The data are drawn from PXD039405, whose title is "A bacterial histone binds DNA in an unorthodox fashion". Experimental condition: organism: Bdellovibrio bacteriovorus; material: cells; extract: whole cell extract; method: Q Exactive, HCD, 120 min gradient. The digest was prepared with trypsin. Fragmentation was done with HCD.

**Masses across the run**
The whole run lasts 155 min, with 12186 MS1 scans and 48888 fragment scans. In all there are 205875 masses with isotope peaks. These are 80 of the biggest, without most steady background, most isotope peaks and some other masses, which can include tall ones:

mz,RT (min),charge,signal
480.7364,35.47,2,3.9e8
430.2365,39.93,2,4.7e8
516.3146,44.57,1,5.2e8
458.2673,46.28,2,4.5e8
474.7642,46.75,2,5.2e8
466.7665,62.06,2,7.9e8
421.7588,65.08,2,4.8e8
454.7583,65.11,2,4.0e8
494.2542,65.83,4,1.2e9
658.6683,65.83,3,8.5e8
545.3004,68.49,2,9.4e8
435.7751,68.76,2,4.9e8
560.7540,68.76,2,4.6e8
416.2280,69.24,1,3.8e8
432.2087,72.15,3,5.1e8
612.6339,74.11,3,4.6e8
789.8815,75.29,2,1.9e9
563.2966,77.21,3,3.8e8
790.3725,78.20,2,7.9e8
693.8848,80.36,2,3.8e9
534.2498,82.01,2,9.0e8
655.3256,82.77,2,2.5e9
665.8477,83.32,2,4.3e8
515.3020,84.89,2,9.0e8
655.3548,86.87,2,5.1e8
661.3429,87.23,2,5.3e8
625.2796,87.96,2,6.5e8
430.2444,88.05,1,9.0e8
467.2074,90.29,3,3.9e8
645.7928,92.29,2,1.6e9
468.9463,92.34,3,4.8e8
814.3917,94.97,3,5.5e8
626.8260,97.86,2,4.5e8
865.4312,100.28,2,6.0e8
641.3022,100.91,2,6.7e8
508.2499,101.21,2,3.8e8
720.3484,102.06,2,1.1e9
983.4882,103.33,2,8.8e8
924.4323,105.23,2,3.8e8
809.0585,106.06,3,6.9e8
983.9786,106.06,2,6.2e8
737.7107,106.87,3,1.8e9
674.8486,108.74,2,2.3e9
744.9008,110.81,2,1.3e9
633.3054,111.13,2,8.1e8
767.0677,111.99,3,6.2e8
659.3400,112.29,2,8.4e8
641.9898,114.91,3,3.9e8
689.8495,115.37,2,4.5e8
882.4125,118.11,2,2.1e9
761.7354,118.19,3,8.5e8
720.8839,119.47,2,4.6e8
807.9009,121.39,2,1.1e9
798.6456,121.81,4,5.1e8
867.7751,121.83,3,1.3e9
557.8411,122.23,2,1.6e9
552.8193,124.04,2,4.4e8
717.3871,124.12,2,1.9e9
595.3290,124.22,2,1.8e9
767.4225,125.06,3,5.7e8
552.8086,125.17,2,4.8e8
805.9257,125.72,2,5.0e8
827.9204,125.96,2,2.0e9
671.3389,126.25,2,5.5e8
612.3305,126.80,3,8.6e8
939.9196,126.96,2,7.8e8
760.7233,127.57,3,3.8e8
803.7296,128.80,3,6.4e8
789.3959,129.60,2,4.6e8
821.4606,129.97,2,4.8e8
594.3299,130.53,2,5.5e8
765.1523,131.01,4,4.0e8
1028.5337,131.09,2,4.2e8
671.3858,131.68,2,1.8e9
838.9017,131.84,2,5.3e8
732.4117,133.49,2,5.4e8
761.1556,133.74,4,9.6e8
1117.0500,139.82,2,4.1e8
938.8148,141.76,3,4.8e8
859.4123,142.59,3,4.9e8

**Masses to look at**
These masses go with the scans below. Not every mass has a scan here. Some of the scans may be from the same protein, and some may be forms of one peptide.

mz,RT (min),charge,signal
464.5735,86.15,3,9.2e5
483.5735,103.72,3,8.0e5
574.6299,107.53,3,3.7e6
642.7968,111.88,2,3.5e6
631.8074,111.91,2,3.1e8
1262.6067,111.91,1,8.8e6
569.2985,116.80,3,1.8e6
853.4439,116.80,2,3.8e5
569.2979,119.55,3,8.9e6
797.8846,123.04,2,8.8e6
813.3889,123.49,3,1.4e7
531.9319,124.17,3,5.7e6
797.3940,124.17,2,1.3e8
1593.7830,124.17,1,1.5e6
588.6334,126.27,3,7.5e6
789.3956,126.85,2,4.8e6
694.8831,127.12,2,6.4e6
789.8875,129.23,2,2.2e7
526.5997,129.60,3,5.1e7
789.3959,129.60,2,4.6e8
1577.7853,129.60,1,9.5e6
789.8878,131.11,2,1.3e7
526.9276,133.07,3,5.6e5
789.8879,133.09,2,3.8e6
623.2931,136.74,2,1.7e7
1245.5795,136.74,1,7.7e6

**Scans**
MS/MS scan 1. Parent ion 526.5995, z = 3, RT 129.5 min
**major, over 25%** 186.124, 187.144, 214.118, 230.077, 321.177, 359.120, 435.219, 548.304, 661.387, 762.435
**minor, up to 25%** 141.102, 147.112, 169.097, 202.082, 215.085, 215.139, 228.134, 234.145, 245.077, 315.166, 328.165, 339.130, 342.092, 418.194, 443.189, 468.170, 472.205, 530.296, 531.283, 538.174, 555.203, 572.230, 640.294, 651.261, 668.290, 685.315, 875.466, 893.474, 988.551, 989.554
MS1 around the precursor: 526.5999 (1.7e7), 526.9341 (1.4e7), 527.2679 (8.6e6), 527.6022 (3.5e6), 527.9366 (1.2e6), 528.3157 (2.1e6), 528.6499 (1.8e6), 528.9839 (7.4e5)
Annotation: 147.11 (y1), 234.15 (y2), 321.18 (y3), 435.22 (y4), 548.30 (y5), 661.39 (y6), 762.44 (y7), 893.47 (y8), 214.12 (b2), 328.17 (b3), 443.19 (b4), 572.23 (b5), 685.32 (b6), 418.19 (y4-NH3), 530.30 (y5-H2O), 875.47 (y8-H2O), 988.55 (y9-H2O), 555.20 (b5-NH3), 668.29 (b6-NH3), 186.12 (a2), 187.14 (TL-CO internal), 202.08 (NS internal), 215.14 (TL internal), 228.13 (LN internal), 230.08 (ND internal), 245.08 (DE internal), 315.17 (LNS internal), 359.12 (NDE internal), 472.21 (NDEL internal), 989.55 (y9-H2O M+1)
Match: NVNDELMTLLNSSK
How sure: near certain, 99%

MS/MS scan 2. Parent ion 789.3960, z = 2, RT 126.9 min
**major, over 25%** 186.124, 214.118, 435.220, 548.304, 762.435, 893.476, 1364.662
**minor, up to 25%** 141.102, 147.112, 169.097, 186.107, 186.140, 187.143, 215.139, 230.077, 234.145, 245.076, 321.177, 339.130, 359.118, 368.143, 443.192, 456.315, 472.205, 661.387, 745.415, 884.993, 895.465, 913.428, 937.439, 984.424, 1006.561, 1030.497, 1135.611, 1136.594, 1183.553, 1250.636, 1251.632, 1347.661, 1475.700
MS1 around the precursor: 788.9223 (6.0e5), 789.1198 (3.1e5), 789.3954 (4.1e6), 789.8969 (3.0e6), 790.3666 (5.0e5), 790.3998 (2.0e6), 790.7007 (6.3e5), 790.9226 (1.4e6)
The same neutral mass as scan 1, in a different charge state, but 3 min earlier. Recurring here: scan 1's y1, y2, y3, y4, y5, y6, y7 and y8.
Annotation: 147.11 (y1), 234.15 (y2), 321.18 (y3), 435.22 (y4), 548.30 (y5), 661.39 (y6), 762.44 (y7), 893.48 (y8), 1006.56 (y9), 1135.61 (y10), 1250.64 (y11), 1364.66 (y12), 214.12 (b2), 443.19 (b4), 745.42 (y7-NH3), 186.12 (a2), 187.14 (TL-CO internal), 215.14 (TL internal), 230.08 (ND internal), 245.08 (DE internal), 359.12 (NDE internal), 472.21 (NDEL internal), 1251.63 (y11 M+1)
Match: NVNDELMTLLNSSK
How sure: near certain, 99%

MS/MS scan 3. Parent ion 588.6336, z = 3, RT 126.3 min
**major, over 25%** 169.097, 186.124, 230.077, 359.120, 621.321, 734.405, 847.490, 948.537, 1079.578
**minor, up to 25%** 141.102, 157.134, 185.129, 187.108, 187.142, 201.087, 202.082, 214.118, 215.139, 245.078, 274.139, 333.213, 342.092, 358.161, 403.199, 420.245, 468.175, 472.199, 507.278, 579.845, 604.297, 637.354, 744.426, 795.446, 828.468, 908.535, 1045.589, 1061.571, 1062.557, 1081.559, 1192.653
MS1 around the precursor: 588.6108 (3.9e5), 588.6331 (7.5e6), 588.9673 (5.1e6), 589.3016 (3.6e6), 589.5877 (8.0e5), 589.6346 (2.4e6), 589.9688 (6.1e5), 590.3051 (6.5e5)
Annotation: 333.21 (y2), 420.25 (y3), 507.28 (y4), 621.32 (y5), 734.41 (y6), 847.49 (y7), 948.54 (y8), 1079.58 (y9), 1192.65 (y10), 214.12 (b2), 187.11 (y1-H2O), 604.30 (y5-NH3), 1061.57 (y9-H2O), 1062.56 (y9-NH3), 186.12 (a2), 187.14 (TL-CO internal), 202.08 (NS internal), 215.14 (TL internal), 230.08 (ND internal), 245.08 (DE internal), 358.16 (DEL internal), 359.12 (NDE internal)
Match: NVNDELMTLLNSSKK[Carboxymethyl]
How sure: toss-up, 50%
Lower-ranked matches: NVNDELMTLLNSSK[Carboxymethyl]K, long shot, 25%

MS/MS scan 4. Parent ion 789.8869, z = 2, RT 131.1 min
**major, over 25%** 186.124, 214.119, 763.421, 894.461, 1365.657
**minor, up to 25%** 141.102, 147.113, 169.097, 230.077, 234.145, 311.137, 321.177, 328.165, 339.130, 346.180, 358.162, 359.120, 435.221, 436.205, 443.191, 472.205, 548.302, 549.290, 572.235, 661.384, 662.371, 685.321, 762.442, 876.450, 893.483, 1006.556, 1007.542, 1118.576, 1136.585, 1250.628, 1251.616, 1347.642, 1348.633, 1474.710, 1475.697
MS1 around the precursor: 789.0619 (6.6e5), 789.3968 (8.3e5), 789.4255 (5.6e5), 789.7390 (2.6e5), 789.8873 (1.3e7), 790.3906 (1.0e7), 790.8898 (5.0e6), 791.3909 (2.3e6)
Relative to scan 2, the neutral mass is about 0.98 Da heavier. Shared peaks include that scan's b2, b4, y1, y2 and y3. Shifted by that mass: scan 2's y4 to 436.21, y5 to 549.29, y6 to 662.37, y7 to 763.42, y8 to 894.46.
Annotation: 147.11 (y1), 234.15 (y2), 321.18 (y3), 436.21 (y4), 549.29 (y5), 662.37 (y6), 763.42 (y7), 894.46 (y8), 1007.54 (y9), 1136.59 (y10), 1251.62 (y11), 1365.66 (y12), 214.12 (b2), 328.17 (b3), 443.19 (b4), 572.24 (b5), 685.32 (b6), 876.45 (y8-H2O), 1118.58 (y10-H2O), 1347.64 (y12-H2O), 1348.63 (y12-NH3), 311.14 (b3-NH3), 186.12 (a2), 230.08 (ND internal), 346.18 (LMT internal), 358.16 (DEL internal), 359.12 (NDE internal), 472.21 (NDEL internal)
Match: NVNDELMTLLN[Deamidated]SSK
How sure: near certain, 98%

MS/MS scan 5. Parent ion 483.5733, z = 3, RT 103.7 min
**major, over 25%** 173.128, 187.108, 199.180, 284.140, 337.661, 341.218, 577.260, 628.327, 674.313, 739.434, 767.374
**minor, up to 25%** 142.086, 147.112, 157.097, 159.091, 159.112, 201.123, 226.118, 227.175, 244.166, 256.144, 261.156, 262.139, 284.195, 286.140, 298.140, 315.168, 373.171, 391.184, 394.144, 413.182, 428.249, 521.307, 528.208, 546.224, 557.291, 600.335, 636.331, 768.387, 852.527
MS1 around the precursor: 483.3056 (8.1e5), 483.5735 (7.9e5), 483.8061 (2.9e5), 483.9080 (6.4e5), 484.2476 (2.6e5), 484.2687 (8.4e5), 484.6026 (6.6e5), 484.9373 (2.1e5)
Annotation: 147.11 (y1), 262.14 (y2), 391.18 (y3), 577.26 (y4), 674.31 (y5), 337.66 (y5++), 315.17 (b2), 428.25 (b3), 557.29 (b4), 628.33 (b5), 373.17 (y3-H2O), 298.14 (b2-NH3), 159.11 (a1), 600.34 (a5), 413.18 (PWE internal), 528.21 (PWED internal), 159.09 (immonium W)
Match: K[Carboxymethyl]QIEAFPWEDK
How sure: likely, 75%

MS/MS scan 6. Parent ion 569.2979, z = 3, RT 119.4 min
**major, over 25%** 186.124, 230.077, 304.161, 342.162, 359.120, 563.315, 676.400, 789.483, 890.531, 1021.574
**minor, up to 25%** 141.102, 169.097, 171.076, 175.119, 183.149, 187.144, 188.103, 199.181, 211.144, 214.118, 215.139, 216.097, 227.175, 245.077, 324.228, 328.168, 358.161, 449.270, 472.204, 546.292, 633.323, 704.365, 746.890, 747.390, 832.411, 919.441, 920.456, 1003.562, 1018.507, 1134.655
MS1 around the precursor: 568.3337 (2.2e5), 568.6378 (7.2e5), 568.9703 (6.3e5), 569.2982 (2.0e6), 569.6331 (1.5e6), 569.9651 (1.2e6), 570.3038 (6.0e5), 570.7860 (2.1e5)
Against scan 2, the neutral mass is about 128.09 Da heavier. Shared peaks include that scan's b2. Moved by the same mass: that scan's y3 to 449.27 (y4 here), y4 to 563.32 (y5 here), y5 to 676.40 (y6 here), y6 to 789.48 (y7 here), y7 to 890.53 (y8 here).
Annotation: 449.27 (y4), 563.32 (y5), 676.40 (y6), 789.48 (y7), 890.53 (y8), 1021.57 (y9), 1134.66 (y10), 746.89 (y13++), 214.12 (b2), 546.29 (y5-NH3), 1003.56 (y9-H2O), 186.12 (a2), 187.14 (TL-CO internal), 199.18 (LL-CO internal), 215.14 (TL internal), 227.18 (LL internal), 230.08 (ND internal), 245.08 (DE internal), 358.16 (DEL internal), 359.12 (NDE internal), 472.20 (NDEL internal), 747.39 (y13++ M+1)
Match: NVNDELMTLLNSSKK
How sure: near certain, 99%

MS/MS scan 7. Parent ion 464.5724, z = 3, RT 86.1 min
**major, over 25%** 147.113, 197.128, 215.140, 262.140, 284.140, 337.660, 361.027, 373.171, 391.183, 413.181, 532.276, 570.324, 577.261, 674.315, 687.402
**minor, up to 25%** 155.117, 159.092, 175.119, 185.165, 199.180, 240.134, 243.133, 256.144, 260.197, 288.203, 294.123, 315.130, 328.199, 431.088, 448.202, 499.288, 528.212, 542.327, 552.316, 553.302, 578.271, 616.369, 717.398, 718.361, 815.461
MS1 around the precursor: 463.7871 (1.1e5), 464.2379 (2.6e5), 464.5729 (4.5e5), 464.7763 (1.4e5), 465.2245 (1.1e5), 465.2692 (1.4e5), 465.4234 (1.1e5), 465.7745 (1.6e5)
Annotation: 147.11 (y1), 262.14 (y2), 391.18 (y3), 577.26 (y4), 674.32 (y5), 337.66 (y5++), 499.29 (b4), 570.32 (b5), 717.40 (b6), 373.17 (y3-H2O), 240.13 (b2-NH3), 552.32 (b5-H2O), 553.30 (b5-NH3), 542.33 (a5), 215.14 (IE-CO internal), 243.13 (IE internal), 256.14 (PW-CO internal), 284.14 (PW internal), 413.18 (PWE internal), 528.21 (PWED internal), 159.09 (immonium W)
Match: KQIEAFPWEDK as its M+1 isotope
How sure: near certain, 99%

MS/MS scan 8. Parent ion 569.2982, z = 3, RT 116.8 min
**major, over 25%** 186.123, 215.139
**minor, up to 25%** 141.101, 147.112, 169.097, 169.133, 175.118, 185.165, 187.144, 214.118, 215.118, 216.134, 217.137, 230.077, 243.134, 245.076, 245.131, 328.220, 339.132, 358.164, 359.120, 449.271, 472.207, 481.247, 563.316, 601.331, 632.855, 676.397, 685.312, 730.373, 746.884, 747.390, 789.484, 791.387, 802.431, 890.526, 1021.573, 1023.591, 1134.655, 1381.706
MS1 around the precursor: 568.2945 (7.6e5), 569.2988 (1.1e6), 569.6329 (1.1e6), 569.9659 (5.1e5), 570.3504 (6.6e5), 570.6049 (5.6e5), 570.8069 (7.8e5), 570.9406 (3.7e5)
The same precursor as scan 6, but 3 min earlier. Shared peaks include scan 6's y4, y5, y6, y7, y8, y9, y10 and y13++.
Annotation: 147.11 (y1), 449.27 (y4), 563.32 (y5), 676.40 (y6), 789.48 (y7), 890.53 (y8), 1021.57 (y9), 1134.66 (y10), 746.88 (y13++), 214.12 (b2), 685.31 (b6), 216.13 (y4-H2O++), 186.12 (a2), 187.14 (TL-CO internal), 215.14 (TL internal), 217.14 (LM-CO internal), 230.08 (ND internal), 243.13 (EL internal), 245.08 (DE internal), 245.13 (LM internal), 328.22 (TLL internal), 359.12 (NDE internal), 747.39 (y13++ M+1)
Match: NVNDELMTLLNSSKK
How sure: near certain, 99%

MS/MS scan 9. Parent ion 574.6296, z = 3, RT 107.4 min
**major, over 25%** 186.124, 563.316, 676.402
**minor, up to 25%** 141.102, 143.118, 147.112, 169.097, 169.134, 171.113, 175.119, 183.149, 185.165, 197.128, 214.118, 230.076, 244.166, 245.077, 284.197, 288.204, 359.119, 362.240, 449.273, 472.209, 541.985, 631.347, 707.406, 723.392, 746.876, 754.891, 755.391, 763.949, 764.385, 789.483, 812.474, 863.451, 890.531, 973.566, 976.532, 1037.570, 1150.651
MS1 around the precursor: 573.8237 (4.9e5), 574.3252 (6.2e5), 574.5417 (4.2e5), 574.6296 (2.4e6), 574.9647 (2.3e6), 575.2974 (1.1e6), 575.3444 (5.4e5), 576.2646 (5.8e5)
Against scan 8, the neutral mass is about 15.99 Da heavier. Shared peaks include scan 8's b2, y1, y4, y5, y6, y7 and y8. Moved by the same mass, divided by the ion's charge: that scan's y9 to 1037.57, y10 to 1150.65, y13++ to 754.89.
Annotation: 147.11 (y1), 362.24 (y3), 449.27 (y4), 563.32 (y5), 676.40 (y6), 789.48 (y7), 890.53 (y8), 1037.57 (y9), 1150.65 (y10), 754.89 (y13++), 214.12 (b2), 973.57 (y9-CH4SO), 631.35 (y11-H2O++), 186.12 (a2), 230.08 (ND internal), 245.08 (DE internal), 359.12 (NDE internal), 755.39 (y13++ M+1)
Match: NVNDELM[Oxidation]TLLNSSKK
How sure: near certain, 99%
Probable co-eluting peptide: AVLVDEYLPK (2+), giving 171.11 (b2), 244.17 (y2), 284.20 (b3), 764.39 (y6), 863.45 (y7), 976.53 (y8)

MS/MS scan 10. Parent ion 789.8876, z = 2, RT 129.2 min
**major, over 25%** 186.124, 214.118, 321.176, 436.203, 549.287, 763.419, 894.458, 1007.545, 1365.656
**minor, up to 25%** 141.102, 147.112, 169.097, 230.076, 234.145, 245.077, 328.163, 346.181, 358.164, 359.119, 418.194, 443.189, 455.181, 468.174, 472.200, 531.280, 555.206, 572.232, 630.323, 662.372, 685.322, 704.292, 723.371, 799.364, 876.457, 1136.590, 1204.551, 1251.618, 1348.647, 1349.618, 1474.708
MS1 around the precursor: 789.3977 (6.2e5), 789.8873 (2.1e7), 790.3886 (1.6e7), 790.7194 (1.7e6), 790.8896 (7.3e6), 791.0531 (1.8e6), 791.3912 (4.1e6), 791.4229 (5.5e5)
Same precursor as scan 4, but 2 min earlier. The peaks in common include scan 4's y5, y6, y7, y8, y9, y10, y11 and y12.
Annotation: 147.11 (y1), 234.15 (y2), 321.18 (y3), 436.20 (y4), 549.29 (y5), 662.37 (y6), 763.42 (y7), 894.46 (y8), 1007.55 (y9), 1136.59 (y10), 1251.62 (y11), 1365.66 (y12), 214.12 (b2), 328.16 (b3), 443.19 (b4), 572.23 (b5), 685.32 (b6), 418.19 (y4-H2O), 531.28 (y5-H2O), 876.46 (y8-H2O), 555.21 (b5-NH3), 186.12 (a2), 230.08 (ND internal), 245.08 (DE internal), 346.18 (LMT internal), 358.16 (DEL internal), 359.12 (NDE internal), 472.20 (NDEL internal)
Match: NVNDELMTLLN[Deamidated]SSK
How sure: near certain, 99%

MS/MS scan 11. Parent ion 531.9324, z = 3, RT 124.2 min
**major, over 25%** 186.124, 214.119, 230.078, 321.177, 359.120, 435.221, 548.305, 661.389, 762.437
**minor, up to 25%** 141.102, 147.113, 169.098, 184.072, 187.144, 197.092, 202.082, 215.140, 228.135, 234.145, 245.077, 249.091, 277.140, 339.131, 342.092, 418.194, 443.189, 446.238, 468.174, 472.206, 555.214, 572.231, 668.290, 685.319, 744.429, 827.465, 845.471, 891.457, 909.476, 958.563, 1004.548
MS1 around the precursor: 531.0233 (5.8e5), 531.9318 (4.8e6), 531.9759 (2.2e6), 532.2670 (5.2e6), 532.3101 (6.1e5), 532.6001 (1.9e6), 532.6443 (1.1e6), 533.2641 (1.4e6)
Compared with scan 2, the neutral mass is about 16.00 Da heavier. Recurring here: scan 2's b4, y1, y2, y3, y4, y5, y6 and y7. Moved by the same mass: scan 2's y8 to 909.48.
Annotation: 147.11 (y1), 234.15 (y2), 321.18 (y3), 435.22 (y4), 548.31 (y5), 661.39 (y6), 762.44 (y7), 909.48 (y8), 214.12 (b2), 443.19 (b4), 572.23 (b5), 685.32 (b6), 418.19 (y4-NH3), 744.43 (y7-H2O), 845.47 (y8-CH4SO), 891.46 (y8-H2O), 446.24 (y8-H2O++), 958.56 (y9-CH4SO), 1004.55 (y9-H2O), 197.09 (b2-NH3), 668.29 (b6-NH3), 186.12 (a2), 184.07 (NS-H2O internal), 187.14 (TL-CO internal), 202.08 (NS internal), 215.14 (TL internal), 228.14 (LN internal), 230.08 (ND internal), 245.08 (DE internal), 249.09 (M[Oxidation]T internal), 359.12 (NDE internal), 472.21 (NDEL internal)
Match: NVNDELM[Oxidation]TLLNSSK
How sure: near certain, 99%

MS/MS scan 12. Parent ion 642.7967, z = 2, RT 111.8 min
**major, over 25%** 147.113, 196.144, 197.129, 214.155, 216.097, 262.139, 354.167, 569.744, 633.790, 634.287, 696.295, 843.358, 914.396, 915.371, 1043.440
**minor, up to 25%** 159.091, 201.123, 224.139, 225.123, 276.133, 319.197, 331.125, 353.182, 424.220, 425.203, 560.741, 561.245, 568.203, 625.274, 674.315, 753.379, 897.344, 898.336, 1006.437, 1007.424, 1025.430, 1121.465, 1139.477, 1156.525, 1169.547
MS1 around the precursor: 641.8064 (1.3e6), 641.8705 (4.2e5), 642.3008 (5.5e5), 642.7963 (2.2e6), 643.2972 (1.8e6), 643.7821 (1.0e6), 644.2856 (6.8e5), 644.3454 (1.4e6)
Annotation: 147.11 (y1), 262.14 (y2), 696.30 (y5), 843.36 (y6), 914.40 (y7), 1043.44 (y8), 1156.53 (y9), 1025.43 (y8-H2O), 224.14 (b2-H2O), 225.12 (b2-NH3), 353.18 (b3-H2O), 354.17 (b3-NH3), 424.22 (b4-H2O), 425.20 (b4-NH3), 214.16 (a2), 633.79 (precursor-H2O++), 634.29 (precursor-NH3++), 159.09 (immonium W)
Match: QIEAFPWEDK, carrying a sodium ion in place of a proton (+21.982 Da) at an undetermined site
How sure: very likely, 90%

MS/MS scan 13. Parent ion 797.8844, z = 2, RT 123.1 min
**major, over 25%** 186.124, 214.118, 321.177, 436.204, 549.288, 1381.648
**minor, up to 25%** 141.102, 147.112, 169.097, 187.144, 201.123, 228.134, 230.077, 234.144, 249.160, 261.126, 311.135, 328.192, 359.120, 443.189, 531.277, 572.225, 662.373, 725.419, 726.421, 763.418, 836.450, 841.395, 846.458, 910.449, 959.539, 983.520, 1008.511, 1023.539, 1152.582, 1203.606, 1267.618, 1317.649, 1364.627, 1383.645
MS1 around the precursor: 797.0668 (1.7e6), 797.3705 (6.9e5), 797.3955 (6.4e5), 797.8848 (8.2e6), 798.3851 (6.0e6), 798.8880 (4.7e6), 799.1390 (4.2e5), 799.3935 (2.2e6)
Against scan 11, the neutral mass is about 0.98 Da heavier. The peaks in common include scan 11's b2, b4, b5, y1, y2 and y3. Moved by the same mass: that scan's y4 to 436.20, y5 to 549.29, y6 to 662.37, y7 to 763.42, y8 to 910.45.
Annotation: 147.11 (y1), 234.14 (y2), 321.18 (y3), 436.20 (y4), 549.29 (y5), 662.37 (y6), 763.42 (y7), 910.45 (y8), 1023.54 (y9), 1152.58 (y10), 1267.62 (y11), 1381.65 (y12), 214.12 (b2), 443.19 (b4), 572.23 (b5), 531.28 (y5-H2O), 846.46 (y8-CH4SO), 959.54 (y9-CH4SO), 1203.61 (y11-CH4SO), 1317.65 (y12-CH4SO), 1364.63 (y12-NH3), 311.14 (b3-NH3), 186.12 (a2), 230.08 (ND internal), 261.13 (LM[Oxidation] internal), 359.12 (NDE internal)
Match: NVNDELM[Oxidation]TLLN[Deamidated]SSK
How sure: near certain, 99%

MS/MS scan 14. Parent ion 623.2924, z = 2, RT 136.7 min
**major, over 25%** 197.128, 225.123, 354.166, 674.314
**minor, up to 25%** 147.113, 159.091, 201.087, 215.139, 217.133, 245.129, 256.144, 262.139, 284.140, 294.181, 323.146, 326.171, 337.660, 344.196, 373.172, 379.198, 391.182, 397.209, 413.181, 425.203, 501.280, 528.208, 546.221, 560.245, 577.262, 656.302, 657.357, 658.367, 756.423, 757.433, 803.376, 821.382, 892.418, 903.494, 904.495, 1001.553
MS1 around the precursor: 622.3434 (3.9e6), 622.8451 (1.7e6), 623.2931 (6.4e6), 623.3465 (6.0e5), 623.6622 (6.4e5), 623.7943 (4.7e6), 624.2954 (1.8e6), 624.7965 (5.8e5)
Annotation: 147.11 (y1), 262.14 (y2), 391.18 (y3), 577.26 (y4), 674.31 (y5), 337.66 (y5++), 821.38 (y6), 892.42 (y7), 225.12 (b2), 354.17 (b3), 425.20 (b4), 373.17 (y3-H2O), 656.30 (y5-H2O), 803.38 (y6-H2O), 197.13 (a2), 326.17 (a3), 397.21 (a4), 201.09 (EA internal), 217.13 (FP-CO internal), 245.13 (FP internal), 256.14 (PW-CO internal), 284.14 (PW internal), 413.18 (PWE internal), 528.21 (PWED internal), 159.09 (immonium W)
Match: [Gln->pyro-Glu]-QIEAFPWEDK
How sure: near certain, 99%

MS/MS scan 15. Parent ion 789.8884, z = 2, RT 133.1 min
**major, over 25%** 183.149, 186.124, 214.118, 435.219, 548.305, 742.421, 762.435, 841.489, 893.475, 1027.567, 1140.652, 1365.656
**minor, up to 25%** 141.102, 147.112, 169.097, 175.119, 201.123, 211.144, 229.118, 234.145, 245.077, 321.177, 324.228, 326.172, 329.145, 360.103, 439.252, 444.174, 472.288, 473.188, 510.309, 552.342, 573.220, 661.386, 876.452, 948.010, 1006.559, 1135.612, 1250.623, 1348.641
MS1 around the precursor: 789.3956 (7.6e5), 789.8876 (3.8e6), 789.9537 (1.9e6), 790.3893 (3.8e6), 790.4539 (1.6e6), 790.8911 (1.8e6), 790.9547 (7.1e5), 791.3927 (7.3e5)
Same precursor as scan 10, but 4 min later. A modification may sit on another residue here, which would move the fragments between the two sites. Recurring here: scan 10's b2, y1, y2, y3 and y12.
Annotation: 147.11 (y1), 234.15 (y2), 321.18 (y3), 435.22 (y4), 548.31 (y5), 661.39 (y6), 762.44 (y7), 893.48 (y8), 1006.56 (y9), 1135.61 (y10), 1250.62 (y11), 1365.66 (y12), 214.12 (b2), 329.15 (b3), 444.17 (b4), 573.22 (b5), 876.45 (y8-NH3), 1348.64 (y12-NH3), 186.12 (a2), 245.08 (DE internal), 360.10 (N[Deamidated]DE internal), 473.19 (N[Deamidated]DEL internal)
Match: NVN[Deamidated]DELMTLLNSSK
How sure: near certain, 99%

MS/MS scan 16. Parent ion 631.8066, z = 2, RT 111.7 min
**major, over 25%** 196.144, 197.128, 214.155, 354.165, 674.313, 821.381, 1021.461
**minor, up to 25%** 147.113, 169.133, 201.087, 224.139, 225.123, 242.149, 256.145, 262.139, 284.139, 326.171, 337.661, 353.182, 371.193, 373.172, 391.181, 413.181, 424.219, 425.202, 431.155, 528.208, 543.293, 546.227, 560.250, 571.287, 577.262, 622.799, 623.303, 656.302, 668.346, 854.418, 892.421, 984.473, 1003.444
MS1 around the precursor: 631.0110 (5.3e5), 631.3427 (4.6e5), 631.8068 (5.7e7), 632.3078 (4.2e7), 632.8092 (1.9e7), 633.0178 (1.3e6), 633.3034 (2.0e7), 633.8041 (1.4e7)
Relative to scan 14, the neutral mass is about 17.03 Da heavier. Shared peaks include scan 14's y1, y2, y3, y4, y5, y5++, y6 and y7. Moved by the same mass: scan 14's b2 to 242.15, b3 to 371.19.
Annotation: 147.11 (y1), 262.14 (y2), 391.18 (y3), 577.26 (y4), 674.31 (y5), 337.66 (y5++), 821.38 (y6), 892.42 (y7), 1021.46 (y8), 242.15 (b2), 371.19 (b3), 373.17 (y3-H2O), 656.30 (y5-H2O), 1003.44 (y8-H2O), 224.14 (b2-H2O), 225.12 (b2-NH3), 353.18 (b3-H2O), 354.17 (b3-NH3), 424.22 (b4-H2O), 425.20 (b4-NH3), 571.29 (b5-H2O), 668.35 (b6-H2O), 854.42 (b7-H2O), 214.16 (a2), 622.80 (precursor-H2O++), 201.09 (EA internal), 256.15 (PW-CO internal), 284.14 (PW internal), 413.18 (PWE internal), 431.16 (WED internal), 528.21 (PWED internal), 560.25 (FPWE internal), 623.30 (precursor-H2O++ M+1)
Match: QIEAFPWEDK
How sure: near certain, 99%

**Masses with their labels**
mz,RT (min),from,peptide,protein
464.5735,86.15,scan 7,KQIEAFPWEDK as its M+1 isotope,Iron-containing redox enzyme family protein (Q6MKD5)
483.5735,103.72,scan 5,K[Carboxymethyl]QIEAFPWEDK (uncertain),"Iron-containing redox enzyme family protein (Q6MKD5), if the peptide is right"
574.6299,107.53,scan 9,NVNDELM[Oxidation]TLLNSSKK,Iron-containing redox enzyme family protein (Q6MKD5)
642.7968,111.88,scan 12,QIEAFPWEDK with a sodium ion in place of a proton (+21.982 Da); the site is not settled,Iron-containing redox enzyme family protein (Q6MKD5)
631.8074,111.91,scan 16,QIEAFPWEDK,Iron-containing redox enzyme family protein (Q6MKD5)
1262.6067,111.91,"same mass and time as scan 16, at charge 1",QIEAFPWEDK,Iron-containing redox enzyme family protein (Q6MKD5)
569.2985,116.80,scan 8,NVNDELMTLLNSSKK,Iron-containing redox enzyme family protein (Q6MKD5)
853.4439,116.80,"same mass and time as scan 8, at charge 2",NVNDELMTLLNSSKK,Iron-containing redox enzyme family protein (Q6MKD5)
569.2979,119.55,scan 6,NVNDELMTLLNSSKK,Iron-containing redox enzyme family protein (Q6MKD5)
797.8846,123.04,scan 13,NVNDELM[Oxidation]TLLN[Deamidated]SSK,Iron-containing redox enzyme family protein (Q6MKD5)
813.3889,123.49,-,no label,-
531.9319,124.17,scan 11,NVNDELM[Oxidation]TLLNSSK,Iron-containing redox enzyme family protein (Q6MKD5)
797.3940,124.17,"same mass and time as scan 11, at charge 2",NVNDELM[Oxidation]TLLNSSK,Iron-containing redox enzyme family protein (Q6MKD5)
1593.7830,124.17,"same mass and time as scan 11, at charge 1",NVNDELM[Oxidation]TLLNSSK,Iron-containing redox enzyme family protein (Q6MKD5)
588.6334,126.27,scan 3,NVNDELMTLLNSSKK[Carboxymethyl] (only a guess),"Iron-containing redox enzyme family protein (Q6MKD5), if the peptide is right"
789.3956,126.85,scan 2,NVNDELMTLLNSSK,Iron-containing redox enzyme family protein (Q6MKD5)
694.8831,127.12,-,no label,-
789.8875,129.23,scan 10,NVNDELMTLLN[Deamidated]SSK,Iron-containing redox enzyme family protein (Q6MKD5)
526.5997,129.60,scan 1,NVNDELMTLLNSSK,Iron-containing redox enzyme family protein (Q6MKD5)
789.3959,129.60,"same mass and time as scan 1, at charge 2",NVNDELMTLLNSSK,Iron-containing redox enzyme family protein (Q6MKD5)
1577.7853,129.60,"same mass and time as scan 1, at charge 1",NVNDELMTLLNSSK,Iron-containing redox enzyme family protein (Q6MKD5)
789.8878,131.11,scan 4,NVNDELMTLLN[Deamidated]SSK,Iron-containing redox enzyme family protein (Q6MKD5)
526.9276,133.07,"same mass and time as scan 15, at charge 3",NVN[Deamidated]DELMTLLNSSK,Iron-containing redox enzyme family protein (Q6MKD5)
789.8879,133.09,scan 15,NVN[Deamidated]DELMTLLNSSK,Iron-containing redox enzyme family protein (Q6MKD5)
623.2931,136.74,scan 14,[Gln->pyro-Glu]-QIEAFPWEDK,Iron-containing redox enzyme family protein (Q6MKD5)
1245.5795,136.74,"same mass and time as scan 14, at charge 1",[Gln->pyro-Glu]-QIEAFPWEDK,Iron-containing redox enzyme family protein (Q6MKD5)

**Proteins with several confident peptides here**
- Scans 1, 2, 4, 6, 7, 8, 9, 10, 11, 12, 13, 14, 15 and 16: 4 peptides of Iron-containing redox enzyme family protein (Bd2464, Q6MKD5). These scans cover residues 6-30 of its 215 residues. Scans 3 and 5 may belong here too.